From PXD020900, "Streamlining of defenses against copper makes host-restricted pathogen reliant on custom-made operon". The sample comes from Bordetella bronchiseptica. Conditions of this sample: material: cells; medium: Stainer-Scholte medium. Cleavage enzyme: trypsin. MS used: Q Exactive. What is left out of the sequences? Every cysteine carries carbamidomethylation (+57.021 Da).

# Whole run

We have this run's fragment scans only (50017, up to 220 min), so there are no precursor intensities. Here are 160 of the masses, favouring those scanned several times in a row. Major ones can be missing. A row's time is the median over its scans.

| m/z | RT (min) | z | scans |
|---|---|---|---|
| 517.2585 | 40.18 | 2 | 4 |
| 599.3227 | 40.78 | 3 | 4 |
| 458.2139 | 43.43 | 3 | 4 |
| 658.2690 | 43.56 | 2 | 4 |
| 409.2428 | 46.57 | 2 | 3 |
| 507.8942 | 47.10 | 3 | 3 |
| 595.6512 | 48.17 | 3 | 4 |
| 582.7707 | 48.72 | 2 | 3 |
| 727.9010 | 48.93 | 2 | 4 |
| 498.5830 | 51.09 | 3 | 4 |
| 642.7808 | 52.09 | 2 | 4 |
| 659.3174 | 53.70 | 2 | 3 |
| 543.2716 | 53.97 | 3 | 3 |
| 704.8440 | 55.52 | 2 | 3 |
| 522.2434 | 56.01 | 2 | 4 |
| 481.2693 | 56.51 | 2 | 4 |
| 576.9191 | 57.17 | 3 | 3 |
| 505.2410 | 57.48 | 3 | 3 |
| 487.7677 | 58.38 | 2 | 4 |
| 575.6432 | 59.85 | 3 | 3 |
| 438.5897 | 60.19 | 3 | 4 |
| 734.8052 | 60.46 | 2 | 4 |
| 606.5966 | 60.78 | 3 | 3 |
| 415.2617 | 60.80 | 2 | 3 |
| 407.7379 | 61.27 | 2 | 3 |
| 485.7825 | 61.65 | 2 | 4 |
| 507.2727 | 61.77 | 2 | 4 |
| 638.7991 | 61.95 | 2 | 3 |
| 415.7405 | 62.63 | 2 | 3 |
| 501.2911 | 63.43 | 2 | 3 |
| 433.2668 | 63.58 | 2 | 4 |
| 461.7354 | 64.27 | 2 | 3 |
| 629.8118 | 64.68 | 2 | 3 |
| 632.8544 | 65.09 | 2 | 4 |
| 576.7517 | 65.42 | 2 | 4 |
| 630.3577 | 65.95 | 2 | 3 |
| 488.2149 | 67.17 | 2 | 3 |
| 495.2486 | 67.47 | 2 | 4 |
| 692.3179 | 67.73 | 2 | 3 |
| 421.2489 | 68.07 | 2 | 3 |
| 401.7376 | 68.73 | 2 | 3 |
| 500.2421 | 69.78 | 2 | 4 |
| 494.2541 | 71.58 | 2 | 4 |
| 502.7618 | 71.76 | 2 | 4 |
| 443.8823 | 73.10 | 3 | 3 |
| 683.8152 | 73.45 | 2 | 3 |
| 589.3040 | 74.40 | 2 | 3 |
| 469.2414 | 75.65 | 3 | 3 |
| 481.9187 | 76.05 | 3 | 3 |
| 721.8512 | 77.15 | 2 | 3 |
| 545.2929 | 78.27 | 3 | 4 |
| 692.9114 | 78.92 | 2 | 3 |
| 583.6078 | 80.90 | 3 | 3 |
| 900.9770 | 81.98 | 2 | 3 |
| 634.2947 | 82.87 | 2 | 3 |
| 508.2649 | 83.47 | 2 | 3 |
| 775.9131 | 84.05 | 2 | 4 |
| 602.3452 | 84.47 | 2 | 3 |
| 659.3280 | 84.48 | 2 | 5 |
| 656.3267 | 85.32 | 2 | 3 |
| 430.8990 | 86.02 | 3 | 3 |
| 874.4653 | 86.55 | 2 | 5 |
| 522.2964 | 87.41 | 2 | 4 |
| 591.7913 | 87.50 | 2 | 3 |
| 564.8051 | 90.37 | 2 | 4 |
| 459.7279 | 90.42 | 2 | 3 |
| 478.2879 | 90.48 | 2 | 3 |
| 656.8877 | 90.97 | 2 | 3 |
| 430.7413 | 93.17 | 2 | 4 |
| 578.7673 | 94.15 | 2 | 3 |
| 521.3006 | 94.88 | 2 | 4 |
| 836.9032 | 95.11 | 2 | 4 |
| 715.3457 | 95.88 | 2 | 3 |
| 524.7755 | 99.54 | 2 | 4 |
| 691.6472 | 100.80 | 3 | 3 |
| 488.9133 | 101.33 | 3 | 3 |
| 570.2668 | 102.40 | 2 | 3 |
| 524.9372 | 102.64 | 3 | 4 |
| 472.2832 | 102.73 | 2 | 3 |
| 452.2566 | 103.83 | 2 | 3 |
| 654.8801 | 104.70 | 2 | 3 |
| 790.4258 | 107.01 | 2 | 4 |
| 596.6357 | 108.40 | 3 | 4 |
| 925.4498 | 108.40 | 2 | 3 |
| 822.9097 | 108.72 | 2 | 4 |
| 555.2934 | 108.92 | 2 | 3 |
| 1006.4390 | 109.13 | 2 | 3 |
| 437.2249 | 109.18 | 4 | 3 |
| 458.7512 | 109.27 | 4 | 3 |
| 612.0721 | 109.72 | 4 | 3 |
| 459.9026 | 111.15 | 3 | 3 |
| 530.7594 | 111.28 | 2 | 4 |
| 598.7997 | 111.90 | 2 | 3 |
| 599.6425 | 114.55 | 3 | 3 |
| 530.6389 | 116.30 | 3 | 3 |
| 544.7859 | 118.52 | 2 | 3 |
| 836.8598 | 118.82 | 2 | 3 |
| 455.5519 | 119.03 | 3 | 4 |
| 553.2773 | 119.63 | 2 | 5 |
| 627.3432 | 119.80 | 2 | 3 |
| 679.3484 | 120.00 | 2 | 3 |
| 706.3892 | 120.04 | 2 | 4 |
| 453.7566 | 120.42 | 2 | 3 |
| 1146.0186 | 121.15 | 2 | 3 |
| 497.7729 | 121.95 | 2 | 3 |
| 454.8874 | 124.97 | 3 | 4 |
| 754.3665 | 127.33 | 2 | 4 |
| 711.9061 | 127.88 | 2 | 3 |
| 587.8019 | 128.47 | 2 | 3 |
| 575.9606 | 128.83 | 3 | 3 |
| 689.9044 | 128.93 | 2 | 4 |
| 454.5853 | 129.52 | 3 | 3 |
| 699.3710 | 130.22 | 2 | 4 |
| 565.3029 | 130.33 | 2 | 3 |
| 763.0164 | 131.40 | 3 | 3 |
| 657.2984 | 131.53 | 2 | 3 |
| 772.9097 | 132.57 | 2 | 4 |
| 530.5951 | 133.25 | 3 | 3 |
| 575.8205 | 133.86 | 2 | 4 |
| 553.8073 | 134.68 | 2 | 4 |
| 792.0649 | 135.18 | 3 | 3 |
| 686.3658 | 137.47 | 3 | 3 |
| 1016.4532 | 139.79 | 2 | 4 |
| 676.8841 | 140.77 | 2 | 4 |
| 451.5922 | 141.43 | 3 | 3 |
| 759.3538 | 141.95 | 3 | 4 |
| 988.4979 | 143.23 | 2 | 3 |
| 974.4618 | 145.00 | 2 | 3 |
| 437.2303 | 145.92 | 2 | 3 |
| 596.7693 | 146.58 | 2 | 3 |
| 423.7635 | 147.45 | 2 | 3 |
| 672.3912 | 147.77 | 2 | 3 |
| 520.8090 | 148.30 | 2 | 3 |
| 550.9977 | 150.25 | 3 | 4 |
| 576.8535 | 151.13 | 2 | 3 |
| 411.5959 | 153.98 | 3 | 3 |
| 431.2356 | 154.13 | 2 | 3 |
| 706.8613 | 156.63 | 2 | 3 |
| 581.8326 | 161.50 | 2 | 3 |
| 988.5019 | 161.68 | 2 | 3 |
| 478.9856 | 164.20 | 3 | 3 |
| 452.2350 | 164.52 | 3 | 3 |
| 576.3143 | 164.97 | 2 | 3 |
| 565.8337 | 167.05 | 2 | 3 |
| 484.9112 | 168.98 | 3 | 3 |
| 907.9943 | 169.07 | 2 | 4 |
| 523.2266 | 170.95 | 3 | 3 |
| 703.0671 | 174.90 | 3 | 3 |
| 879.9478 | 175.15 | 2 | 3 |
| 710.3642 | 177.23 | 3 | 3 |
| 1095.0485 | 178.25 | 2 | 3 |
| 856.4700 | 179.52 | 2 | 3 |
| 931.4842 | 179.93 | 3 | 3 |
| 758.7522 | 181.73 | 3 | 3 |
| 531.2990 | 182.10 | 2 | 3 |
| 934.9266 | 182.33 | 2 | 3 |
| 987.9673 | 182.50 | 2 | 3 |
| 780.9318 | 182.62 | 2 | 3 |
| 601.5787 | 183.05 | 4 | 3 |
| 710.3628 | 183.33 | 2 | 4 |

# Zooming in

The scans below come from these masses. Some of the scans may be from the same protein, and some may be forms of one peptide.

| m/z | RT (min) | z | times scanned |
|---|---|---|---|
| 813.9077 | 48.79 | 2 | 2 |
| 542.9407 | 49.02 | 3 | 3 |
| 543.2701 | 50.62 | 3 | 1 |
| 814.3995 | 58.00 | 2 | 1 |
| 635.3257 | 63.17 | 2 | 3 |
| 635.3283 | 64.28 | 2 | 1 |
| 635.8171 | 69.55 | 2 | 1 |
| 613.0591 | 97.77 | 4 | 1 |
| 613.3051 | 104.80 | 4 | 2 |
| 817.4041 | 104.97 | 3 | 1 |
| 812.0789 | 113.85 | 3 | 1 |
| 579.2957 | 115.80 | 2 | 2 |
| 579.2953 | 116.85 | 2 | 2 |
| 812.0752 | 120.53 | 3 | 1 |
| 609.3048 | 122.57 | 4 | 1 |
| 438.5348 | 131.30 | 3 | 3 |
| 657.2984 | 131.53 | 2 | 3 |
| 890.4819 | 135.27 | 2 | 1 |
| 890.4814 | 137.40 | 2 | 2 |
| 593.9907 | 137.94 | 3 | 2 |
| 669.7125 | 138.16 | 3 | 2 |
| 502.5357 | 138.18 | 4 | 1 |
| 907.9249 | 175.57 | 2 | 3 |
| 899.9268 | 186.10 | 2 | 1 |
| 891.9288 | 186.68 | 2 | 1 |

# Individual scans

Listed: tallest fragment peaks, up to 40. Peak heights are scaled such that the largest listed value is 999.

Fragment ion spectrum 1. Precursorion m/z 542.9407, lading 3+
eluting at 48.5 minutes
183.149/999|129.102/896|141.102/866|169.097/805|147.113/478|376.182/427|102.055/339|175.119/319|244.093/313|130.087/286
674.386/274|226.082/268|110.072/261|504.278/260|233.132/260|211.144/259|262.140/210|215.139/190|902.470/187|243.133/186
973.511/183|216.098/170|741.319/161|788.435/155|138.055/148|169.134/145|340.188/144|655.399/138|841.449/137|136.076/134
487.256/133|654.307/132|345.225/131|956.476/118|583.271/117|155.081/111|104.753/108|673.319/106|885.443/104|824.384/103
Peptide candidates:
#1 APIENEANNGLKNDK | secure
Source protein: Peptidyl-prolyl cis-trans isomerase (L490_1506, A0ABR4RAL3)
What each peak is: 147.113 is y1+ | 262.140 is y2+ | 376.182 is y3+ | 504.278 is y4+ | 674.386 is y6+ | 788.435 is y7+ | 902.470 is y8+ | 973.511 is y9+ | 487.256 is y9++ | 673.319 is y12++ | 169.097 is b2+ | 654.307 is b6+ | 129.102 is y1-H2O+ | 130.087 is y1-NH3+ | 885.443 is y8-NH3+ | 956.476 is y9-NH3+ | 141.102 is a2+ | 183.149 is PI-CO internal | 211.144 is PI internal | 215.139 is IE-CO internal | 216.098 is EN-CO internal | 226.082 is EN-H2O internal | 243.133 is IE internal | 244.093 is EN internal | 340.188 is PIE internal | 583.271 is PIENE internal | 102.055 is immonium E

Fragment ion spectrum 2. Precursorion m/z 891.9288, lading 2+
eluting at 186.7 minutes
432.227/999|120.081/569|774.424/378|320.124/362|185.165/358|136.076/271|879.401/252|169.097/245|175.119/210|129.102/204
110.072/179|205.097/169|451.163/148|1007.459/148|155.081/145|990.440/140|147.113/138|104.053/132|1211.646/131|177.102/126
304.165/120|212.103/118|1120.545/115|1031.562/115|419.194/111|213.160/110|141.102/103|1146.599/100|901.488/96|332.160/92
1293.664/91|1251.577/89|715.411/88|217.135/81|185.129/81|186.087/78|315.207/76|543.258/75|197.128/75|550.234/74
Peptide candidates:
#1 VIDGFMIQGGGFEPGMK | probable
Source protein: Peptidyl-prolyl cis-trans isomerase (L490_1506, A0ABR4RAL3)
What each peak is: 147.113 is y1+ | 432.227 is y4+ | 879.401 is y9+ | 1007.459 is y10+ | 1120.545 is y11+ | 1251.577 is y12+ | 213.160 is b2+ | 129.102 is y1-H2O+ | 543.258 is y5-H2O+ | 990.440 is y10-NH3+ | 185.165 is a2+ | 155.081 is PG internal | 177.102 is GF-CO internal | 186.087 is QG internal | 205.097 is GF internal | 320.124 is DGF internal | 451.163 is DGFM internal | 104.053 is immonium M | 120.081 is immonium F

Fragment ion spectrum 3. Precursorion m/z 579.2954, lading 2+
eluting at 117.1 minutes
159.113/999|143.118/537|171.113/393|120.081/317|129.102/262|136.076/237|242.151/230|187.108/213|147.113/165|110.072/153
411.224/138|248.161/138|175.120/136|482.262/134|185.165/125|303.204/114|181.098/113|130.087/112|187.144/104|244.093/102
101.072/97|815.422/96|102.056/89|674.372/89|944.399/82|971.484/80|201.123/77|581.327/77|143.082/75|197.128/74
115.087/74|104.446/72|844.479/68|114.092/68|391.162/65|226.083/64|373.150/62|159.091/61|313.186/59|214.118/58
Peptide candidates:
#1 SVENFVAYTK | secure
Source protein: Peptidyl-prolyl cis-trans isomerase (L490_1506, A0ABR4RAL3)
What each peak is: 147.113 is y1+ | 248.161 is y2+ | 411.224 is y3+ | 482.262 is y4+ | 581.327 is y5+ | 971.484 is y8+ | 187.108 is b2+ | 129.102 is y1-H2O+ | 130.087 is y1-NH3+ | 159.113 is a2+ | 143.118 is VA-CO internal | 171.113 is VA internal | 226.083 is EN-H2O internal | 244.093 is EN internal | 373.150 is ENF-H2O internal | 391.162 is ENF internal | 102.056 is immonium E | 120.081 is immonium F | 136.076 is immonium Y

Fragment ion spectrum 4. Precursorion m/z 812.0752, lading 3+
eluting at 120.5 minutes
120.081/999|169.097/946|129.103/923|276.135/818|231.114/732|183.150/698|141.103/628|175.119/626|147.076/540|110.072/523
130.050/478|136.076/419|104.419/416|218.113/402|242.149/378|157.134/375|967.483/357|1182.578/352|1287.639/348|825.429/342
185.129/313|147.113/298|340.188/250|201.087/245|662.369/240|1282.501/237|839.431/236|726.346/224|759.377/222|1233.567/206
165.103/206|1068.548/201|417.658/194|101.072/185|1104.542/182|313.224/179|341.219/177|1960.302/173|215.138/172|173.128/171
Peptide candidates:
#1 APIENEANN(+0.98)GLKNDKYTLAMAR | uncertain
#2 APIENEANNGLKNDKYTLAMAR at M+1 | outside chance
#3 APIEN(+0.98)EANNGLKNDKYTLAMAR | outside chance
#4 APIENEAN(+0.98)NGLKNDKYTLAMAR | outside chance
A deamidated peptide is hard to tell from a heavier isotope of the unmodified one.
Source protein: Peptidyl-prolyl cis-trans isomerase (L490_1506, A0ABR4RAL3)
What each peak is, taking the likeliest candidate: 175.119 is y1+ | 662.369 is y6+ | 825.429 is y7+ | 1068.548 is y9+ | 169.097 is b2+ | 141.103 is a2+ | 340.188 is PIE internal | 136.076 is immonium Y

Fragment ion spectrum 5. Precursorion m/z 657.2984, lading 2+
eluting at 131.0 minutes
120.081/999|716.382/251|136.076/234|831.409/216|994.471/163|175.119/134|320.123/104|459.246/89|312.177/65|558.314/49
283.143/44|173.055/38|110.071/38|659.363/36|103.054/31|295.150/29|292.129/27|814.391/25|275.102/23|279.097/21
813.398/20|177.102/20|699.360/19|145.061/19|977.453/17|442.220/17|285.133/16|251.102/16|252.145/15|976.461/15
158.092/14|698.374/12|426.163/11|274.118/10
Peptide candidates:
#1 DGFYDGTVFHR | secure
Source protein: Peptidyl-prolyl cis-trans isomerase (L490_1506, A0ABR4RAL3)
What each peak is: 175.119 is y1+ | 312.177 is y2+ | 459.246 is y3+ | 558.314 is y4+ | 659.363 is y5+ | 716.382 is y6+ | 831.409 is y7+ | 994.471 is y8+ | 173.055 is b2+ | 320.123 is b3+ | 158.092 is y1-NH3+ | 295.150 is y2-NH3+ | 442.220 is y3-NH3+ | 698.374 is y6-H2O+ | 699.360 is y6-NH3+ | 813.398 is y7-H2O+ | 814.391 is y7-NH3+ | 976.461 is y8-H2O+ | 977.453 is y8-NH3+ | 145.061 is a2+ | 292.129 is a3+ | 251.102 is YD-CO internal | 279.097 is YD internal | 285.133 is FH internal | 426.163 is FYD internal | 110.071 is immonium H | 120.081 is immonium F | 136.076 is immonium Y

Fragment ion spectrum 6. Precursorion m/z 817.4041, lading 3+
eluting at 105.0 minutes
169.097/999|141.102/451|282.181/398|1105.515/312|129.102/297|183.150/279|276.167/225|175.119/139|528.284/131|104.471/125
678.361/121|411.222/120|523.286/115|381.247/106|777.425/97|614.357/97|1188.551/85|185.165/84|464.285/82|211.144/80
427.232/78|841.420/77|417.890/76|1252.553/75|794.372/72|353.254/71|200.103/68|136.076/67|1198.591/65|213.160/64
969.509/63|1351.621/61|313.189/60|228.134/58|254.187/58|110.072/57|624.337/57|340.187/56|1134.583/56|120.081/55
Peptide candidates:
#1 APIENEANN(+0.98)GLKNDKYTLAM(+15.99)AR | uncertain
#2 APIEN(+0.98)EANNGLKNDKYTLAM(+15.99)AR | outside chance
#3 APIENEAN(+0.98)NGLKNDKYTLAM(+15.99)AR | outside chance
Source protein: Peptidyl-prolyl cis-trans isomerase (L490_1506, A0ABR4RAL3)
What each peak is, taking the likeliest candidate: 175.119 is y1+ | 678.361 is y6+ | 841.420 is y7+ | 969.509 is y8+ | 1198.591 is y10+ | 169.097 is b2+ | 282.181 is b3+ | 411.222 is b4+ | 614.357 is y6-CH4SO+ | 777.425 is y7-CH4SO+ | 1134.583 is y10-CH4SO+ | 141.102 is a2+ | 254.187 is a3+ | 183.150 is PI-CO internal | 211.144 is PI internal | 340.187 is PIE internal | 136.076 is immonium Y

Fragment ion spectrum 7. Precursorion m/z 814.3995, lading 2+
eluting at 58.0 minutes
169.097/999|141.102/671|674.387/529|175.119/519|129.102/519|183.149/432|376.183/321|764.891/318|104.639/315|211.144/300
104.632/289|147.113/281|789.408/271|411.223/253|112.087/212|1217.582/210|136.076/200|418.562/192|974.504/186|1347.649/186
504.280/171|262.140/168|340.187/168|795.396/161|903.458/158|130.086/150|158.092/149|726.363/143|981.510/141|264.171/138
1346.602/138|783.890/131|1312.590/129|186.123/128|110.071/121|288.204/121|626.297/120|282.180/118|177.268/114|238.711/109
Compared with scan 1, this peptide measures about 0.98 Da heavier. Recurring here: scan 1's b2+, y1+, y2+, y3+, y4+ and y6+. Shifted by that mass: scan 1's y7+ to 789.408, y8+ to 903.458, y9+ to 974.504.
Peptide candidates:
#1 APIENEANN(+0.98)GLKNDK | secure
Source protein: Peptidyl-prolyl cis-trans isomerase (L490_1506, A0ABR4RAL3)
What each peak is: 147.113 is y1+ | 262.140 is y2+ | 376.183 is y3+ | 504.280 is y4+ | 674.387 is y6+ | 789.408 is y7+ | 903.458 is y8+ | 974.504 is y9+ | 1217.582 is y11+ | 1346.602 is y12+ | 169.097 is b2+ | 282.180 is b3+ | 411.223 is b4+ | 129.102 is y1-H2O+ | 130.086 is y1-NH3+ | 264.171 is b3-H2O+ | 141.102 is a2+ | 183.149 is PI-CO internal | 211.144 is PI internal | 340.187 is PIE internal

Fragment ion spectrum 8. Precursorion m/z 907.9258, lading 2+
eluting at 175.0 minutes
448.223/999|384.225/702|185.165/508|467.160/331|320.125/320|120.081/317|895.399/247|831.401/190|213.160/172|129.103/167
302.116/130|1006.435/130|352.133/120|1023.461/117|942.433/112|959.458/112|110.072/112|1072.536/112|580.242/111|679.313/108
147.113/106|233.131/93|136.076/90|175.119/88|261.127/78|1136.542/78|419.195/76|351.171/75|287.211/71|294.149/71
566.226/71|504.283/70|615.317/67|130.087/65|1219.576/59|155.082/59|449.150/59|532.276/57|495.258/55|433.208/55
Peptide candidates:
#1 VIDGFM(+15.99)IQGGGFEPGM(+15.99)K | secure
Source protein: Peptidyl-prolyl cis-trans isomerase (L490_1506, A0ABR4RAL3)
What each peak is: 147.113 is y1+ | 294.149 is y2+ | 351.171 is y3+ | 448.223 is y4+ | 895.399 is y9+ | 1023.461 is y10+ | 1136.542 is y11+ | 213.160 is b2+ | 532.276 is b5+ | 679.313 is b6+ | 129.103 is y1-H2O+ | 130.087 is y1-NH3+ | 384.225 is y4-CH4SO+ | 831.401 is y9-CH4SO+ | 959.458 is y10-CH4SO+ | 1006.435 is y10-NH3+ | 1219.576 is y12-CH4SO+ | 615.317 is b6-CH4SO+ | 185.165 is a2+ | 504.283 is a5+ | 155.082 is PG internal | 233.131 is M(+15.99)I-CO internal | 261.127 is M(+15.99)I internal | 302.116 is PGM(+15.99) internal | 320.125 is DGF internal | 352.133 is GFM(+15.99) internal | 433.208 is IDGF internal | 467.160 is DGFM(+15.99) internal | 120.081 is immonium F

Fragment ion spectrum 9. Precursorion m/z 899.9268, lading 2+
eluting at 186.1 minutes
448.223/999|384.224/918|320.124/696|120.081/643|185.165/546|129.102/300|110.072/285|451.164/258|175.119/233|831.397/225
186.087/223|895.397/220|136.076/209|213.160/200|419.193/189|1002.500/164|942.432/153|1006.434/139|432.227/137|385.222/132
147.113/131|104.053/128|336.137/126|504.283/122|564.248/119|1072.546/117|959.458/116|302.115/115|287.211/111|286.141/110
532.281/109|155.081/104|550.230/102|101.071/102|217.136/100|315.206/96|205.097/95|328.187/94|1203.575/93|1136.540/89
Against scan 8, the neutral mass is about 16.00 Da lighter. The peaks in common include scan 8's b2+, b5+, y1+, y4+, y9+ and y11+.
Peptide candidates:
#1 VIDGFMIQGGGFEPGM(+15.99)K | probable
Source protein: Peptidyl-prolyl cis-trans isomerase (L490_1506, A0ABR4RAL3)
What each peak is: 147.113 is y1+ | 448.223 is y4+ | 895.397 is y9+ | 1136.540 is y11+ | 213.160 is b2+ | 328.187 is b3+ | 532.281 is b5+ | 129.102 is y1-H2O+ | 384.224 is y4-CH4SO+ | 831.397 is y9-CH4SO+ | 959.458 is y10-CH4SO+ | 1006.434 is y10-NH3+ | 1072.546 is y11-CH4SO+ | 1203.575 is y12-CH4SO+ | 185.165 is a2+ | 504.283 is a5+ | 286.141 is IDG internal | 302.115 is PGM(+15.99) internal | 320.124 is DGF internal | 336.137 is GFM internal | 451.164 is DGFM internal | 101.071 is immonium Q | 104.053 is immonium M | 120.081 is immonium F

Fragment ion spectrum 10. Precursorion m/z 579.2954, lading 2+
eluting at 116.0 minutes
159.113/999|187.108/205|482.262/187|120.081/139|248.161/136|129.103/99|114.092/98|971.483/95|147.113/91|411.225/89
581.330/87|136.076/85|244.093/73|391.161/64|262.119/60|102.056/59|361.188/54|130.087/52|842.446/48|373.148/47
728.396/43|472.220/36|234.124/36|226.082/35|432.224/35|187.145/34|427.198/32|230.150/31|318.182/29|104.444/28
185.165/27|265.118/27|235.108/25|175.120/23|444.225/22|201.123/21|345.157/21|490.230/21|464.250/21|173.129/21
Same precursor as scan 3. The peaks in common include scan 3's b2+, y1+, y2+, y3+, y4+, y5+ and y8+.
Peptide candidates:
#1 SVENFVAYTK | secure
Source protein: Peptidyl-prolyl cis-trans isomerase (L490_1506, A0ABR4RAL3)
What each peak is: 147.113 is y1+ | 248.161 is y2+ | 411.225 is y3+ | 482.262 is y4+ | 581.330 is y5+ | 728.396 is y6+ | 842.446 is y7+ | 971.483 is y8+ | 187.108 is b2+ | 129.103 is y1-H2O+ | 130.087 is y1-NH3+ | 230.150 is y2-H2O+ | 464.250 is y4-H2O+ | 159.113 is a2+ | 226.082 is EN-H2O internal | 234.124 is NF-CO internal | 235.108 is AY internal | 244.093 is EN internal | 262.119 is NF internal | 265.118 is YT internal | 318.182 is FVA internal | 361.188 is NFV internal | 391.161 is ENF internal | 432.224 is NFVA internal | 490.230 is VENF internal | 102.056 is immonium E | 120.081 is immonium F | 136.076 is immonium Y

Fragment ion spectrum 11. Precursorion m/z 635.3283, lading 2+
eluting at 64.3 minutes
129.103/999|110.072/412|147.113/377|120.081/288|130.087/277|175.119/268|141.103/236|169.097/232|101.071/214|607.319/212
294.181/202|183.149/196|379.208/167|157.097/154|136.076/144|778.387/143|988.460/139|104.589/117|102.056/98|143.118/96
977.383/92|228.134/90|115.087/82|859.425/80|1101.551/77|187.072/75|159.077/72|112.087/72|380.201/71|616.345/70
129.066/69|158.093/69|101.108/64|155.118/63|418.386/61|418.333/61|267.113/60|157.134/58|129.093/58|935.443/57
Against scan 1, the neutral mass is about 357.16 Da lighter. Shared peaks include scan 1's b2+ and y1+. Shifted by that mass: scan 1's y9+ to 616.345 (y6+ here).
Peptide candidates:
#1 APIENEANNGLK | probable
Source protein: Peptidyl-prolyl cis-trans isomerase (L490_1506, A0ABR4RAL3)
What each peak is: 147.113 is y1+ | 616.345 is y6+ | 859.425 is y8+ | 988.460 is y9+ | 1101.551 is y10+ | 169.097 is b2+ | 129.103 is y1-H2O+ | 130.087 is y1-NH3+ | 141.103 is a2+ | 101.108 is immonium K | 102.056 is immonium E

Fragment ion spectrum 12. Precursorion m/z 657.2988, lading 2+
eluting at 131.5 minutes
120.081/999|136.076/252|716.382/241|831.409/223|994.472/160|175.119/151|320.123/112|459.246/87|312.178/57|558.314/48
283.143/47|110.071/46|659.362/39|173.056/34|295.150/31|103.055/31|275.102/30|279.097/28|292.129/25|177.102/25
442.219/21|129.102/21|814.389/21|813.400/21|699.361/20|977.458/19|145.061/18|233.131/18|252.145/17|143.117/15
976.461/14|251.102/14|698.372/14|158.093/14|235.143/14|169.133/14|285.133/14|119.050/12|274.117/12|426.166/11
Same precursor as scan 5. The peaks in common include that scan's y1+, y2+, y3+, y4+, y5+, y6+, y7+ and y8+.
Peptide candidates:
#1 DGFYDGTVFHR | secure
Source protein: Peptidyl-prolyl cis-trans isomerase (L490_1506, A0ABR4RAL3)
What each peak is: 175.119 is y1+ | 312.178 is y2+ | 459.246 is y3+ | 558.314 is y4+ | 659.362 is y5+ | 716.382 is y6+ | 831.409 is y7+ | 994.472 is y8+ | 173.056 is b2+ | 320.123 is b3+ | 158.093 is y1-NH3+ | 295.150 is y2-NH3+ | 442.219 is y3-NH3+ | 698.372 is y6-H2O+ | 699.361 is y6-NH3+ | 813.400 is y7-H2O+ | 814.389 is y7-NH3+ | 976.461 is y8-H2O+ | 145.061 is a2+ | 292.129 is a3+ | 251.102 is YD-CO internal | 279.097 is YD internal | 285.133 is FH internal | 426.166 is FYD internal | 110.071 is immonium H | 120.081 is immonium F | 136.076 is immonium Y

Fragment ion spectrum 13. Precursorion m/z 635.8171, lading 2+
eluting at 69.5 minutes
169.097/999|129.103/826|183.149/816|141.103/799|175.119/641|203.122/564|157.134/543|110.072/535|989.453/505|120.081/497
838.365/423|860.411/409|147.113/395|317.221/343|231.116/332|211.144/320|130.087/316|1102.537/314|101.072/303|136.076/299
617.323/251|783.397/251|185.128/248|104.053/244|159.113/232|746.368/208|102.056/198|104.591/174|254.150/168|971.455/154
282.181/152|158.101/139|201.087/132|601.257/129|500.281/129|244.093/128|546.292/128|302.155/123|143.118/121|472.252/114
Against scan 11, this peptide measures about 0.98 Da heavier. Shared peaks include scan 11's b2+ and y1+. Moved by the same mass: scan 11's y6+ to 617.323, y8+ to 860.411, y9+ to 989.453, y10+ to 1102.537.
Peptide candidates:
#1 APIENEANN(+0.98)GLK | probable
#2 APIENEAN(+0.98)NGLK | outside chance
The doubt is over which residue is modified.
Source protein: Peptidyl-prolyl cis-trans isomerase (L490_1506, A0ABR4RAL3)
What each peak is, taking the likeliest candidate: 147.113 is y1+ | 317.221 is y3+ | 546.292 is y5+ | 617.323 is y6+ | 746.368 is y7+ | 860.411 is y8+ | 989.453 is y9+ | 1102.537 is y10+ | 169.097 is b2+ | 282.181 is b3+ | 129.103 is y1-H2O+ | 130.087 is y1-NH3+ | 971.455 is y9-H2O+ | 141.103 is a2+ | 102.056 is immonium E

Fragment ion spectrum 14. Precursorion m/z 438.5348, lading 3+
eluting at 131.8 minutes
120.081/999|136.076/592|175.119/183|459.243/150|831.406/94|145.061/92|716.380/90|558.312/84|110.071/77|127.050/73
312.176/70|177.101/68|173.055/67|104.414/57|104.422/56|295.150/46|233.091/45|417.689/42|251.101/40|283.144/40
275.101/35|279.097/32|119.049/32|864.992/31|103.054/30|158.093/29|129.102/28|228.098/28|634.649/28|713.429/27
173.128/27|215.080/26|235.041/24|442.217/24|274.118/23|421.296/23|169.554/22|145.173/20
Same neutral mass as scan 5, at another charge. The peaks in common include scan 5's b2+, y1+, y2+, y3+, y4+, y6+ and y7+.
Peptide candidates:
#1 DGFYDGTVFHR | secure
Source protein: Peptidyl-prolyl cis-trans isomerase (L490_1506, A0ABR4RAL3)
What each peak is: 175.119 is y1+ | 312.176 is y2+ | 459.243 is y3+ | 558.312 is y4+ | 716.380 is y6+ | 831.406 is y7+ | 173.055 is b2+ | 158.093 is y1-NH3+ | 295.150 is y2-NH3+ | 442.217 is y3-NH3+ | 145.061 is a2+ | 251.101 is YD-CO internal | 279.097 is YD internal | 110.071 is immonium H | 120.081 is immonium F | 136.076 is immonium Y

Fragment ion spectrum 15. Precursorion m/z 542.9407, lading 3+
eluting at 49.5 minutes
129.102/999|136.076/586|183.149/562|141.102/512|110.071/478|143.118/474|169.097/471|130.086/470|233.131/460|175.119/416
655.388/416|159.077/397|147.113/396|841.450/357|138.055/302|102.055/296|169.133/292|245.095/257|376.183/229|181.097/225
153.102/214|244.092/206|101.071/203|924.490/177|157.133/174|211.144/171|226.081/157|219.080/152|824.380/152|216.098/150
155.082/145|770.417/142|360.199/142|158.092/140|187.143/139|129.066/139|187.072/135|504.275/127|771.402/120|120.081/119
Same precursor as scan 1. The peaks in common include scan 1's b2+, y1+, y3+ and y4+.
Peptide candidates:
#1 APIENEANNGLKNDK | probable
Source protein: Peptidyl-prolyl cis-trans isomerase (L490_1506, A0ABR4RAL3)
What each peak is: 147.113 is y1+ | 376.183 is y3+ | 504.275 is y4+ | 169.097 is b2+ | 129.102 is y1-H2O+ | 130.086 is y1-NH3+ | 770.417 is y7-H2O+ | 771.402 is y7-NH3+ | 141.102 is a2+ | 102.055 is immonium E

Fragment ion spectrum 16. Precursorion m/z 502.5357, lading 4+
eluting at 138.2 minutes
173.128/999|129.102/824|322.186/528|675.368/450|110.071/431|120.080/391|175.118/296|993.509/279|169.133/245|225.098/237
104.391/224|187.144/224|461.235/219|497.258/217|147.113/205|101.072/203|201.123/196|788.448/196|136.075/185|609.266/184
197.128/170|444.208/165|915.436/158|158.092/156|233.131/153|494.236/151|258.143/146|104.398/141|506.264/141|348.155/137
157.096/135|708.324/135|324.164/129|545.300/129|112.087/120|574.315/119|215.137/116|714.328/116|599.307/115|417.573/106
Peptide candidates:
#1 VKLHTNQGDIIITLNAEK | probable
Source protein: Peptidyl-prolyl cis-trans isomerase (L490_1506, A0ABR4RAL3)
What each peak is: 147.113 is y1+ | 461.235 is y4+ | 574.315 is y5+ | 675.368 is y6+ | 788.448 is y7+ | 993.509 is b9+ | 497.258 is b9++ | 129.102 is y1-H2O+ | 258.143 is y2-H2O+ | 444.208 is y4-NH3+ | 101.072 is immonium Q | 110.071 is immonium H

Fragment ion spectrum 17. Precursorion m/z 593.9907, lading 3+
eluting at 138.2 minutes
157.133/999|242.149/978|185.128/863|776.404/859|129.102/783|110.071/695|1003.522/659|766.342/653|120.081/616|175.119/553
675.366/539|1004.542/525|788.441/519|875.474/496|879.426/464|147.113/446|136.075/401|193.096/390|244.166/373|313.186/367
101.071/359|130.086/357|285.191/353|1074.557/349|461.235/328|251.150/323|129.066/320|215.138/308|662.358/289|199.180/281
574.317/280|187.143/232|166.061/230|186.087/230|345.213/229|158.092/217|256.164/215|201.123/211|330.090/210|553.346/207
Against scan 16, this peptide measures about 227.16 Da lighter. Shared peaks include that scan's y1+, y4+, y5+, y6+ and y7+. Shifted by that mass: that scan's b9+ to 766.342 (b7+ here).
Peptide candidates:
#1 LHTNQGDIIITLNAEK | secure
Source protein: Peptidyl-prolyl cis-trans isomerase (L490_1506, A0ABR4RAL3)
What each peak is: 147.113 is y1+ | 461.235 is y4+ | 574.317 is y5+ | 675.366 is y6+ | 788.441 is y7+ | 251.150 is b2+ | 766.342 is b7+ | 879.426 is b8+ | 129.102 is y1-H2O+ | 130.086 is y1-NH3+ | 101.071 is immonium Q | 110.071 is immonium H

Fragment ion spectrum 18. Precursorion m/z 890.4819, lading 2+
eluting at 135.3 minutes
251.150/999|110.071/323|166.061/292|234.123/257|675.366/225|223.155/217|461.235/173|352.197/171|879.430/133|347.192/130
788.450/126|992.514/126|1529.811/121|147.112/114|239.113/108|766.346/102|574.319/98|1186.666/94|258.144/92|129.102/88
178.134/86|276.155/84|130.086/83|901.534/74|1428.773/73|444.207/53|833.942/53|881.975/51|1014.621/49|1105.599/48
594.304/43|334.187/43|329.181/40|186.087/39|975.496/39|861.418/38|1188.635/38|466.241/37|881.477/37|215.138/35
Same neutral mass as scan 17, in a different charge state, but 3 min earlier. Shared peaks include that scan's b2+, b7+, b8+, y1+, y4+, y5+, y6+ and y7+.
Peptide candidates:
#1 LHTNQGDIIITLNAEK | secure
Source protein: Peptidyl-prolyl cis-trans isomerase (L490_1506, A0ABR4RAL3)
What each peak is: 147.112 is y1+ | 276.155 is y2+ | 347.192 is y3+ | 461.235 is y4+ | 574.319 is y5+ | 675.366 is y6+ | 788.450 is y7+ | 901.534 is y8+ | 1014.621 is y9+ | 1186.666 is y11+ | 1428.773 is y13+ | 1529.811 is y14+ | 833.942 is y15++ | 251.150 is b2+ | 352.197 is b3+ | 466.241 is b4+ | 594.304 is b5+ | 766.346 is b7+ | 879.430 is b8+ | 992.514 is b9+ | 1105.599 is b10+ | 129.102 is y1-H2O+ | 130.086 is y1-NH3+ | 258.144 is y2-H2O+ | 329.181 is y3-H2O+ | 444.207 is y4-NH3+ | 334.187 is b3-H2O+ | 861.418 is b8-H2O+ | 975.496 is b9-NH3+ | 1188.635 is b11-H2O+ | 223.155 is a2+ | 881.477 is parent-H2O++ | 881.975 is parent-NH3++ | 186.087 is QG internal | 215.138 is IT internal | 239.113 is HT internal | 110.071 is immonium H

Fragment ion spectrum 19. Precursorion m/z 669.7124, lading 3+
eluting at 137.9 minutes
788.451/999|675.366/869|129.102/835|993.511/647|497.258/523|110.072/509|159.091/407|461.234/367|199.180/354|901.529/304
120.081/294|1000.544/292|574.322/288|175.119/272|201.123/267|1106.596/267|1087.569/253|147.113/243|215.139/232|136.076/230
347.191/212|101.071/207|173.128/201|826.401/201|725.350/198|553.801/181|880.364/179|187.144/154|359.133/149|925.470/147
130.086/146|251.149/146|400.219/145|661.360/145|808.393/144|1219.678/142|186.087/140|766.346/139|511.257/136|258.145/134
Same neutral mass as scan 16, at another charge and at about the same time. The peaks in common include that scan's b9+, b9++, y1+, y4+, y5+, y6+ and y7+.
Peptide candidates:
#1 VKLHTNQGDIIITLNAEK | probable
Source protein: Peptidyl-prolyl cis-trans isomerase (L490_1506, A0ABR4RAL3)
What each peak is: 147.113 is y1+ | 347.191 is y3+ | 461.234 is y4+ | 574.322 is y5+ | 675.366 is y6+ | 788.451 is y7+ | 901.529 is y8+ | 993.511 is b9+ | 497.258 is b9++ | 1106.596 is b10+ | 553.801 is b10++ | 1219.678 is b11+ | 129.102 is y1-H2O+ | 130.086 is y1-NH3+ | 258.145 is y2-H2O+ | 186.087 is QG internal | 187.144 is IT-CO internal | 215.139 is IT internal | 251.149 is LH internal | 400.219 is TLNA internal | 101.071 is immonium Q | 110.072 is immonium H

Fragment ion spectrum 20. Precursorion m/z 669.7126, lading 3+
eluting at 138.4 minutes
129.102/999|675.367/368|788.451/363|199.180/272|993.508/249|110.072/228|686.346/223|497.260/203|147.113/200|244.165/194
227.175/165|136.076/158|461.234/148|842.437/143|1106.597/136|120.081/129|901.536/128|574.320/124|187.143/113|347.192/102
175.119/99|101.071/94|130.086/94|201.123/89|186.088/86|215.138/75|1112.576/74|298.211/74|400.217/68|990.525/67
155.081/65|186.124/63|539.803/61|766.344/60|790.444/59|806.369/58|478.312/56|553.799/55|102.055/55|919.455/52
Same precursor as scan 19. Recurring here: scan 19's b10++, y1+, y3+, y4+, y5+, y6+, y7+ and y8+.
Peptide candidates:
#1 VKLHTNQGDIIITLNAEK | secure
Source protein: Peptidyl-prolyl cis-trans isomerase (L490_1506, A0ABR4RAL3)
What each peak is: 147.113 is y1+ | 347.192 is y3+ | 461.234 is y4+ | 574.320 is y5+ | 675.367 is y6+ | 788.451 is y7+ | 901.536 is y8+ | 478.312 is b4+ | 993.508 is b9+ | 497.260 is b9++ | 1106.597 is b10+ | 553.799 is b10++ | 129.102 is y1-H2O+ | 130.086 is y1-NH3+ | 186.088 is QG internal | 187.143 is IT-CO internal | 199.180 is II-CO internal | 215.138 is IT internal | 227.175 is II internal | 400.217 is TLNA internal | 101.071 is immonium Q | 102.055 is immonium E | 110.072 is immonium H

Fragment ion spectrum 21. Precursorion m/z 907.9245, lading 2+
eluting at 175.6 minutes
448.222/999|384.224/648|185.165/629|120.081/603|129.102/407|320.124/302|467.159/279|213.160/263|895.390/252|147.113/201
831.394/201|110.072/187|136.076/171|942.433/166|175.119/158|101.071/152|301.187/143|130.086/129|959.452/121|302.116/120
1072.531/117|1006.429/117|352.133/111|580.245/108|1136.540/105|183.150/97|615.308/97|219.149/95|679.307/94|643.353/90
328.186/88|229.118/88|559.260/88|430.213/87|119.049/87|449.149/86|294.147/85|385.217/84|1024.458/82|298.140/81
The same precursor as scan 8. Shared peaks include scan 8's b2+, b6+, y1+, y2+, y4+, y9+ and y11+.
Peptide candidates:
#1 VIDGFM(+15.99)IQGGGFEPGM(+15.99)K | probable
Source protein: Peptidyl-prolyl cis-trans isomerase (L490_1506, A0ABR4RAL3)
What each peak is: 147.113 is y1+ | 294.147 is y2+ | 448.222 is y4+ | 895.390 is y9+ | 1136.540 is y11+ | 213.160 is b2+ | 328.186 is b3+ | 679.307 is b6+ | 129.102 is y1-H2O+ | 130.086 is y1-NH3+ | 384.224 is y4-CH4SO+ | 430.213 is y4-H2O+ | 559.260 is y5-H2O+ | 831.394 is y9-CH4SO+ | 1006.429 is y10-NH3+ | 959.452 is b9-H2O+ | 185.165 is a2+ | 229.118 is ID internal | 302.116 is PGM(+15.99) internal | 320.124 is DGF internal | 352.133 is GFM(+15.99) internal | 467.159 is DGFM(+15.99) internal | 101.071 is immonium Q | 120.081 is immonium F

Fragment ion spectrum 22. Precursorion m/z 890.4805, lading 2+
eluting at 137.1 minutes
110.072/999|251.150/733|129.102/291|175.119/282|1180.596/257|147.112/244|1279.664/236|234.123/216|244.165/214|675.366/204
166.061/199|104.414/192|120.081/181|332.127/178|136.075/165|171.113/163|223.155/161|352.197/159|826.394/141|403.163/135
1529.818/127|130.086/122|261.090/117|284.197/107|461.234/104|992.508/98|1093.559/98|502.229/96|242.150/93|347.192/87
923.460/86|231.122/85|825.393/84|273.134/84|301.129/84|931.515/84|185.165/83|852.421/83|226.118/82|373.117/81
Same precursor as scan 18, but 2 min later. Shared peaks include scan 18's b2+, b3+, b9+, y1+, y3+, y4+, y6+ and y14+.
Peptide candidates:
#1 LHTNQGDIIITLNAEK | probable
Source protein: Peptidyl-prolyl cis-trans isomerase (L490_1506, A0ABR4RAL3)
What each peak is: 147.112 is y1+ | 347.192 is y3+ | 461.234 is y4+ | 675.366 is y6+ | 1529.818 is y14+ | 251.150 is b2+ | 352.197 is b3+ | 992.508 is b9+ | 129.102 is y1-H2O+ | 130.086 is y1-NH3+ | 223.155 is a2+ | 110.072 is immonium H

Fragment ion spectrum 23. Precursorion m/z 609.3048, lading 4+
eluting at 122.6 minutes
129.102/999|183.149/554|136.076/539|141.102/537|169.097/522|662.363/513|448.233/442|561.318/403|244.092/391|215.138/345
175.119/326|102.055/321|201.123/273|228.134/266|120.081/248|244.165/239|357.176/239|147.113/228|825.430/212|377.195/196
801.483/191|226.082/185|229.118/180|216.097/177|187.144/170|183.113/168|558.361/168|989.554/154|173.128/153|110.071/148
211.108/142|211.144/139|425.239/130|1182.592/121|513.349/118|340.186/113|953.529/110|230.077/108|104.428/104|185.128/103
Against scan 7, this peptide measures about 806.41 Da heavier. The peaks in common include that scan's b2+. Shifted by that mass: scan 7's y1+ to 953.529 (y8+ here), y3+ to 1182.592 (y10+ here).
Peptide candidates:
#1 APIENEANN(+0.98)GLKNDKYTLAMAR | uncertain
#2 APIEN(+0.98)EANNGLKNDKYTLAMAR | outside chance
#3 APIENEAN(+0.98)NGLKNDKYTLAMAR | outside chance
Source protein: Peptidyl-prolyl cis-trans isomerase (L490_1506, A0ABR4RAL3)
What each peak is, taking the likeliest candidate: 175.119 is y1+ | 377.195 is y3+ | 448.233 is y4+ | 561.318 is y5+ | 662.363 is y6+ | 825.430 is y7+ | 953.529 is y8+ | 1182.592 is y10+ | 169.097 is b2+ | 141.102 is a2+ | 340.186 is PIE internal | 357.176 is IEN internal | 102.055 is immonium E | 136.076 is immonium Y

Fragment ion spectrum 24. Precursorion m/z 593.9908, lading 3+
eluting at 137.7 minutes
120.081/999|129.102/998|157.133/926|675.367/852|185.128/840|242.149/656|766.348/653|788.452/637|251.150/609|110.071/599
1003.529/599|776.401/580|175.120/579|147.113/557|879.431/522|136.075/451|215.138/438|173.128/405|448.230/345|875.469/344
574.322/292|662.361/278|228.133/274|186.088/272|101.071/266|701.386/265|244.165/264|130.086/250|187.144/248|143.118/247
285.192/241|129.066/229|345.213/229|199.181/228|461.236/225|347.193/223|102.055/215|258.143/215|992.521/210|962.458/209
Same precursor as scan 17. The peaks in common include that scan's b2+, b7+, b8+, y1+, y4+, y5+, y6+ and y7+.
Peptide candidates:
#1 LHTNQGDIIITLNAEK | secure
Source protein: Peptidyl-prolyl cis-trans isomerase (L490_1506, A0ABR4RAL3)
What each peak is: 147.113 is y1+ | 347.193 is y3+ | 461.236 is y4+ | 574.322 is y5+ | 675.367 is y6+ | 788.452 is y7+ | 251.150 is b2+ | 766.348 is b7+ | 879.431 is b8+ | 992.521 is b9+ | 129.102 is y1-H2O+ | 130.086 is y1-NH3+ | 258.143 is y2-H2O+ | 448.230 is b4-H2O+ | 101.071 is immonium Q | 102.055 is immonium E | 110.071 is immonium H

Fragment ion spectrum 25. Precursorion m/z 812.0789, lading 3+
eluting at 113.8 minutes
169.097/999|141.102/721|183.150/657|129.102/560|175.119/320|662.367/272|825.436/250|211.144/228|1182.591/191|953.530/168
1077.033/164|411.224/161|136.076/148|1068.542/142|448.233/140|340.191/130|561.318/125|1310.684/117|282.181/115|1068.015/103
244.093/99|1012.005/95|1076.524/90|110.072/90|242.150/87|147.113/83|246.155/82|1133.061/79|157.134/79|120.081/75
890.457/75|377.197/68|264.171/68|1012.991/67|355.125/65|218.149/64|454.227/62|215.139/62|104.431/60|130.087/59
Peptide candidates:
#1 APIENEANNGLKNDKYTLAMAR at M+1 | secure
Source protein: Peptidyl-prolyl cis-trans isomerase (L490_1506, A0ABR4RAL3)
What each peak is: 175.119 is y1+ | 246.155 is y2+ | 377.197 is y3+ | 448.233 is y4+ | 561.318 is y5+ | 662.367 is y6+ | 825.436 is y7+ | 953.530 is y8+ | 1068.542 is y9+ | 1182.591 is y10+ | 1310.684 is y11+ | 890.457 is y16++ | 1012.005 is y18++ | 1076.524 is y19++ | 1133.061 is y20++ | 169.097 is b2+ | 282.181 is b3+ | 411.224 is b4+ | 1068.015 is y19-NH3++ | 264.171 is b3-H2O+ | 141.102 is a2+ | 183.150 is PI-CO internal | 211.144 is PI internal | 215.139 is TL internal | 244.093 is EN internal | 454.227 is PIEN internal | 136.076 is immonium Y | 1077.033 is y19++ isotope

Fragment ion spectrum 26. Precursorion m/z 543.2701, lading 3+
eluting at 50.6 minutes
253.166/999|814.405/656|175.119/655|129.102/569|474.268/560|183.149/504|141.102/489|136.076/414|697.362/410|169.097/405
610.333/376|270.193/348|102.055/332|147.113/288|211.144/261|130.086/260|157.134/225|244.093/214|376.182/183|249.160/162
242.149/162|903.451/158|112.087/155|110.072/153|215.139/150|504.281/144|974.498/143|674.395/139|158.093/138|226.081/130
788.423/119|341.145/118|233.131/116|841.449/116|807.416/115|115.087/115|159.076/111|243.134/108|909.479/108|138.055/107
The same neutral mass as scan 7, at another charge, but 7 min earlier. A modification may sit on another residue here, which would move the fragments between the two sites. Recurring here: scan 7's b2+, y1+, y3+, y4+, y6+, y8+ and y9+.
Peptide candidates:
#1 APIENEAN(+0.98)NGLKNDK | favoured
#2 APIENEANN(+0.98)GLKNDK | outside chance
The doubt is over which residue is modified.
Source protein: Peptidyl-prolyl cis-trans isomerase (L490_1506, A0ABR4RAL3)
What each peak is, taking the likeliest candidate: 147.113 is y1+ | 376.182 is y3+ | 504.281 is y4+ | 674.395 is y6+ | 788.423 is y7+ | 903.451 is y8+ | 974.498 is y9+ | 169.097 is b2+ | 129.102 is y1-H2O+ | 130.086 is y1-NH3+ | 141.102 is a2+ | 814.405 is parent++ | 102.055 is immonium E

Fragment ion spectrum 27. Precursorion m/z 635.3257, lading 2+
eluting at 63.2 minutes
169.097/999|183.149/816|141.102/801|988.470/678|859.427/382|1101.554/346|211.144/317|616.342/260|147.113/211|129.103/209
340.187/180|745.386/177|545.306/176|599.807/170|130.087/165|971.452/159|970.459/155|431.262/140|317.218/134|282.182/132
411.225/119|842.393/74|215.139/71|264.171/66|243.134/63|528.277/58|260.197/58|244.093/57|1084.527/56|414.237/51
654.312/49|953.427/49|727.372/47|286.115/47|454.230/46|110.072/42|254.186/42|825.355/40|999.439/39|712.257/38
The same precursor as scan 11. The peaks in common include that scan's b2+, y1+, y6+, y8+, y9+ and y10+.
Peptide candidates:
#1 APIENEANNGLK | secure
Source protein: Peptidyl-prolyl cis-trans isomerase (L490_1506, A0ABR4RAL3)
What each peak is: 147.113 is y1+ | 260.197 is y2+ | 317.218 is y3+ | 431.262 is y4+ | 545.306 is y5+ | 616.342 is y6+ | 745.386 is y7+ | 859.427 is y8+ | 988.470 is y9+ | 1101.554 is y10+ | 599.807 is y11++ | 169.097 is b2+ | 282.182 is b3+ | 411.225 is b4+ | 654.312 is b6+ | 953.427 is b9+ | 129.103 is y1-H2O+ | 130.087 is y1-NH3+ | 414.237 is y4-NH3+ | 528.277 is y5-NH3+ | 727.372 is y7-H2O+ | 842.393 is y8-NH3+ | 970.459 is y9-H2O+ | 971.452 is y9-NH3+ | 1084.527 is y10-NH3+ | 264.171 is b3-H2O+ | 141.102 is a2+ | 254.186 is a3+ | 183.149 is PI-CO internal | 211.144 is PI internal | 215.139 is IE-CO internal | 243.134 is IE internal | 244.093 is EN internal | 286.115 is NNG internal | 340.187 is PIE internal | 454.230 is PIEN internal

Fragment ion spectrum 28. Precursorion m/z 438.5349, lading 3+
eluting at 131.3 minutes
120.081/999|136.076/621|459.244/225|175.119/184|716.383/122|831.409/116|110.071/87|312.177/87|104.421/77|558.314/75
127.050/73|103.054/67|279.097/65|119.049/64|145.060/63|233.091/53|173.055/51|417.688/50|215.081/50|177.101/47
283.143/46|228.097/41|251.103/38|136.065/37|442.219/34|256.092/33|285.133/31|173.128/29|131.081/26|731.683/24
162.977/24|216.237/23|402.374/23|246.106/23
The same neutral mass as scan 12, at another charge and at about the same time. Shared peaks include that scan's b2+, y1+, y2+, y3+, y4+, y6+ and y7+.
Peptide candidates:
#1 DGFYDGTVFHR | secure
Source protein: Peptidyl-prolyl cis-trans isomerase (L490_1506, A0ABR4RAL3)
What each peak is: 175.119 is y1+ | 312.177 is y2+ | 459.244 is y3+ | 558.314 is y4+ | 716.383 is y6+ | 831.409 is y7+ | 173.055 is b2+ | 442.219 is y3-NH3+ | 145.060 is a2+ | 251.103 is YD-CO internal | 279.097 is YD internal | 285.133 is FH internal | 110.071 is immonium H | 120.081 is immonium F | 136.076 is immonium Y

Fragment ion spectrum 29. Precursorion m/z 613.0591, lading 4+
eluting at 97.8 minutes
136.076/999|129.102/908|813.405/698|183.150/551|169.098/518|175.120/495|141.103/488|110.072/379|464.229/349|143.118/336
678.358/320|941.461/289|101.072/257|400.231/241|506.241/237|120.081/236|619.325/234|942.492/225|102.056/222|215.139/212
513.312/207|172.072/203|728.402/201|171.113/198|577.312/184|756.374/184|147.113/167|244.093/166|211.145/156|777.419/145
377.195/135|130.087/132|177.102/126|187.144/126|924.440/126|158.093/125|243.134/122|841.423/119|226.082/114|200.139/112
Peptide candidates:
#1 APIENEANNGLKNDKYTLAM(+15.99)AR | probable
Source protein: Peptidyl-prolyl cis-trans isomerase (L490_1506, A0ABR4RAL3)
What each peak is: 175.120 is y1+ | 464.229 is y4+ | 577.312 is y5+ | 678.358 is y6+ | 841.423 is y7+ | 169.098 is b2+ | 158.093 is y1-NH3+ | 400.231 is y4-CH4SO+ | 513.312 is y5-CH4SO+ | 141.103 is a2+ | 102.056 is immonium E | 136.076 is immonium Y

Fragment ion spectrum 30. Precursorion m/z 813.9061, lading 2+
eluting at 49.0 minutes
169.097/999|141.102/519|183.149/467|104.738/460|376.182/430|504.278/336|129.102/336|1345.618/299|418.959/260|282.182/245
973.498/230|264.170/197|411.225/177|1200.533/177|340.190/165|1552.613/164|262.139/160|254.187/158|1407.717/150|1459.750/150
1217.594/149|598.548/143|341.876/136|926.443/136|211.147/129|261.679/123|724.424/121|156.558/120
The same neutral mass as scan 1, in a different charge state. The peaks in common include scan 1's b2+, y2+, y3+, y4+ and y9+.
Peptide candidates:
#1 APIENEANNGLKNDK | secure
Source protein: Peptidyl-prolyl cis-trans isomerase (L490_1506, A0ABR4RAL3)
What each peak is: 262.139 is y2+ | 376.182 is y3+ | 504.278 is y4+ | 973.498 is y9+ | 1345.618 is y12+ | 169.097 is b2+ | 282.182 is b3+ | 411.225 is b4+ | 129.102 is y1-H2O+ | 264.170 is b3-H2O+ | 141.102 is a2+ | 254.187 is a3+

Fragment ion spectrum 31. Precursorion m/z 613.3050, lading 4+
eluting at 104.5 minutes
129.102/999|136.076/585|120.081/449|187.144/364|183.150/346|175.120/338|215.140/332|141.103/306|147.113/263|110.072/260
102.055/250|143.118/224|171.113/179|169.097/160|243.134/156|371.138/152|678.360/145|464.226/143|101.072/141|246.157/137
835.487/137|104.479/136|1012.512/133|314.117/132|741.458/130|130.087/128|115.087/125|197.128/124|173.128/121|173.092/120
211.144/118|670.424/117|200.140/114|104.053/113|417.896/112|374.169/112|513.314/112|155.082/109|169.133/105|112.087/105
Peptide candidates:
#1 APIENEANN(+0.98)GLKNDKYTLAM(+15.99)AR | outside chance
#2 APIEN(+0.98)EANNGLKNDKYTLAM(+15.99)AR | outside chance
#3 APIENEAN(+0.98)NGLKNDKYTLAM(+15.99)AR | outside chance
#4 APIENEANNGLKN(+0.98)DKYTLAM(+15.99)AR | outside chance
Source protein: Peptidyl-prolyl cis-trans isomerase (L490_1506, A0ABR4RAL3), if the peptide is right
What each peak is, taking the likeliest candidate: 175.120 is y1+ | 246.157 is y2+ | 464.226 is y4+ | 678.360 is y6+ | 169.097 is b2+ | 513.314 is y5-CH4SO+ | 141.103 is a2+ | 102.055 is immonium E | 104.053 is immonium M | 112.087 is immonium R-NH3 | 136.076 is immonium Y

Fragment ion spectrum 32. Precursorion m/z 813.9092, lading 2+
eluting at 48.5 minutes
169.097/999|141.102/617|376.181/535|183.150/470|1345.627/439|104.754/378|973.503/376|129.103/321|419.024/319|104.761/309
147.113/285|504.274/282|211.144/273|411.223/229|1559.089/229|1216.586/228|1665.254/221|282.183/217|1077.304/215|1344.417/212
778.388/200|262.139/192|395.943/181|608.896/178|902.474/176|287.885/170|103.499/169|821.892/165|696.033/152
Same neutral mass as scan 1, in a different charge state and at about the same time. Recurring here: scan 1's b2+, y1+, y2+, y3+, y4+, y8+ and y9+.
Peptide candidates:
#1 APIENEANNGLKNDK | secure
Source protein: Peptidyl-prolyl cis-trans isomerase (L490_1506, A0ABR4RAL3)
What each peak is: 147.113 is y1+ | 262.139 is y2+ | 376.181 is y3+ | 504.274 is y4+ | 902.474 is y8+ | 973.503 is y9+ | 1216.586 is y11+ | 1345.627 is y12+ | 778.388 is y14++ | 169.097 is b2+ | 282.183 is b3+ | 411.223 is b4+ | 129.103 is y1-H2O+ | 141.102 is a2+ | 183.150 is PI-CO internal | 211.144 is PI internal

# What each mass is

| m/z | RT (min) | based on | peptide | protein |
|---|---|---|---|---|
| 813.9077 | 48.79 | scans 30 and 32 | APIENEANNGLKNDK | Peptidyl-prolyl cis-trans isomerase (A0ABR4RAL3) |
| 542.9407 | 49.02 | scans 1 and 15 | APIENEANNGLKNDK | Peptidyl-prolyl cis-trans isomerase (A0ABR4RAL3) |
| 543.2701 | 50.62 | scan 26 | APIENEAN(+0.98)NGLKNDK (site uncertain) | Peptidyl-prolyl cis-trans isomerase (A0ABR4RAL3) |
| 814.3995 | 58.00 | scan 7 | APIENEANN(+0.98)GLKNDK | Peptidyl-prolyl cis-trans isomerase (A0ABR4RAL3) |
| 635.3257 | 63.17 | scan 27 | APIENEANNGLK | Peptidyl-prolyl cis-trans isomerase (A0ABR4RAL3) |
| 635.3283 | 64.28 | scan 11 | APIENEANNGLK | Peptidyl-prolyl cis-trans isomerase (A0ABR4RAL3) |
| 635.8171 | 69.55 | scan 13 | APIENEANN(+0.98)GLK (site uncertain) | Peptidyl-prolyl cis-trans isomerase (A0ABR4RAL3) |
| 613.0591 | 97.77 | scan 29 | APIENEANNGLKNDKYTLAM(+15.99)AR | Peptidyl-prolyl cis-trans isomerase (A0ABR4RAL3) |
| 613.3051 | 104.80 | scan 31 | APIENEANN(+0.98)GLKNDKYTLAM(+15.99)AR (only a guess) | Peptidyl-prolyl cis-trans isomerase (A0ABR4RAL3), if the peptide is right |
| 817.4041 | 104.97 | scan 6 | APIENEANN(+0.98)GLKNDKYTLAM(+15.99)AR (uncertain) | Peptidyl-prolyl cis-trans isomerase (A0ABR4RAL3) |
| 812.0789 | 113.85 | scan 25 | APIENEANNGLKNDKYTLAMAR at M+1 | Peptidyl-prolyl cis-trans isomerase (A0ABR4RAL3) |
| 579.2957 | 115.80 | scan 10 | SVENFVAYTK | Peptidyl-prolyl cis-trans isomerase (A0ABR4RAL3) |
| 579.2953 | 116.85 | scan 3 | SVENFVAYTK | Peptidyl-prolyl cis-trans isomerase (A0ABR4RAL3) |
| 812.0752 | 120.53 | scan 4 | APIENEANN(+0.98)GLKNDKYTLAMAR (uncertain) | Peptidyl-prolyl cis-trans isomerase (A0ABR4RAL3) |
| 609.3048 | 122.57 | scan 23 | APIENEANN(+0.98)GLKNDKYTLAMAR (uncertain) | Peptidyl-prolyl cis-trans isomerase (A0ABR4RAL3) |
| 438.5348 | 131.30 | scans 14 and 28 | DGFYDGTVFHR | Peptidyl-prolyl cis-trans isomerase (A0ABR4RAL3) |
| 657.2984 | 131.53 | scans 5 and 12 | DGFYDGTVFHR | Peptidyl-prolyl cis-trans isomerase (A0ABR4RAL3) |
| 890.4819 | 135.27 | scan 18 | LHTNQGDIIITLNAEK | Peptidyl-prolyl cis-trans isomerase (A0ABR4RAL3) |
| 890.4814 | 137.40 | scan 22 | LHTNQGDIIITLNAEK | Peptidyl-prolyl cis-trans isomerase (A0ABR4RAL3) |
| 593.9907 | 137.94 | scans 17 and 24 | LHTNQGDIIITLNAEK | Peptidyl-prolyl cis-trans isomerase (A0ABR4RAL3) |
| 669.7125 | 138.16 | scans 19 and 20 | VKLHTNQGDIIITLNAEK | Peptidyl-prolyl cis-trans isomerase (A0ABR4RAL3) |
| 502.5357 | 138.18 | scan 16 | VKLHTNQGDIIITLNAEK | Peptidyl-prolyl cis-trans isomerase (A0ABR4RAL3) |
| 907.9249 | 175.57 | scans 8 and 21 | VIDGFM(+15.99)IQGGGFEPGM(+15.99)K | Peptidyl-prolyl cis-trans isomerase (A0ABR4RAL3) |
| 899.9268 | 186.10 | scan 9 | VIDGFMIQGGGFEPGM(+15.99)K | Peptidyl-prolyl cis-trans isomerase (A0ABR4RAL3) |
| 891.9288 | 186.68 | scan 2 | VIDGFMIQGGGFEPGMK | Peptidyl-prolyl cis-trans isomerase (A0ABR4RAL3) |

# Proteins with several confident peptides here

- Scans 1, 2, 3, 4, 5, 6, 7, 8, 9, 10, 11, 12, 13, 14, 15, 16, 17, 18, 19, 20, 21, 22, 23, 24, 25, 26, 27, 28, 29, 30 and 32: 8 peptides of Peptidyl-prolyl cis-trans isomerase (L490_1506, A0ABR4RAL3). These scans cover residues 51-68, 72-109 and 115-136 of its 213 residues. Scan 31 may belong here too.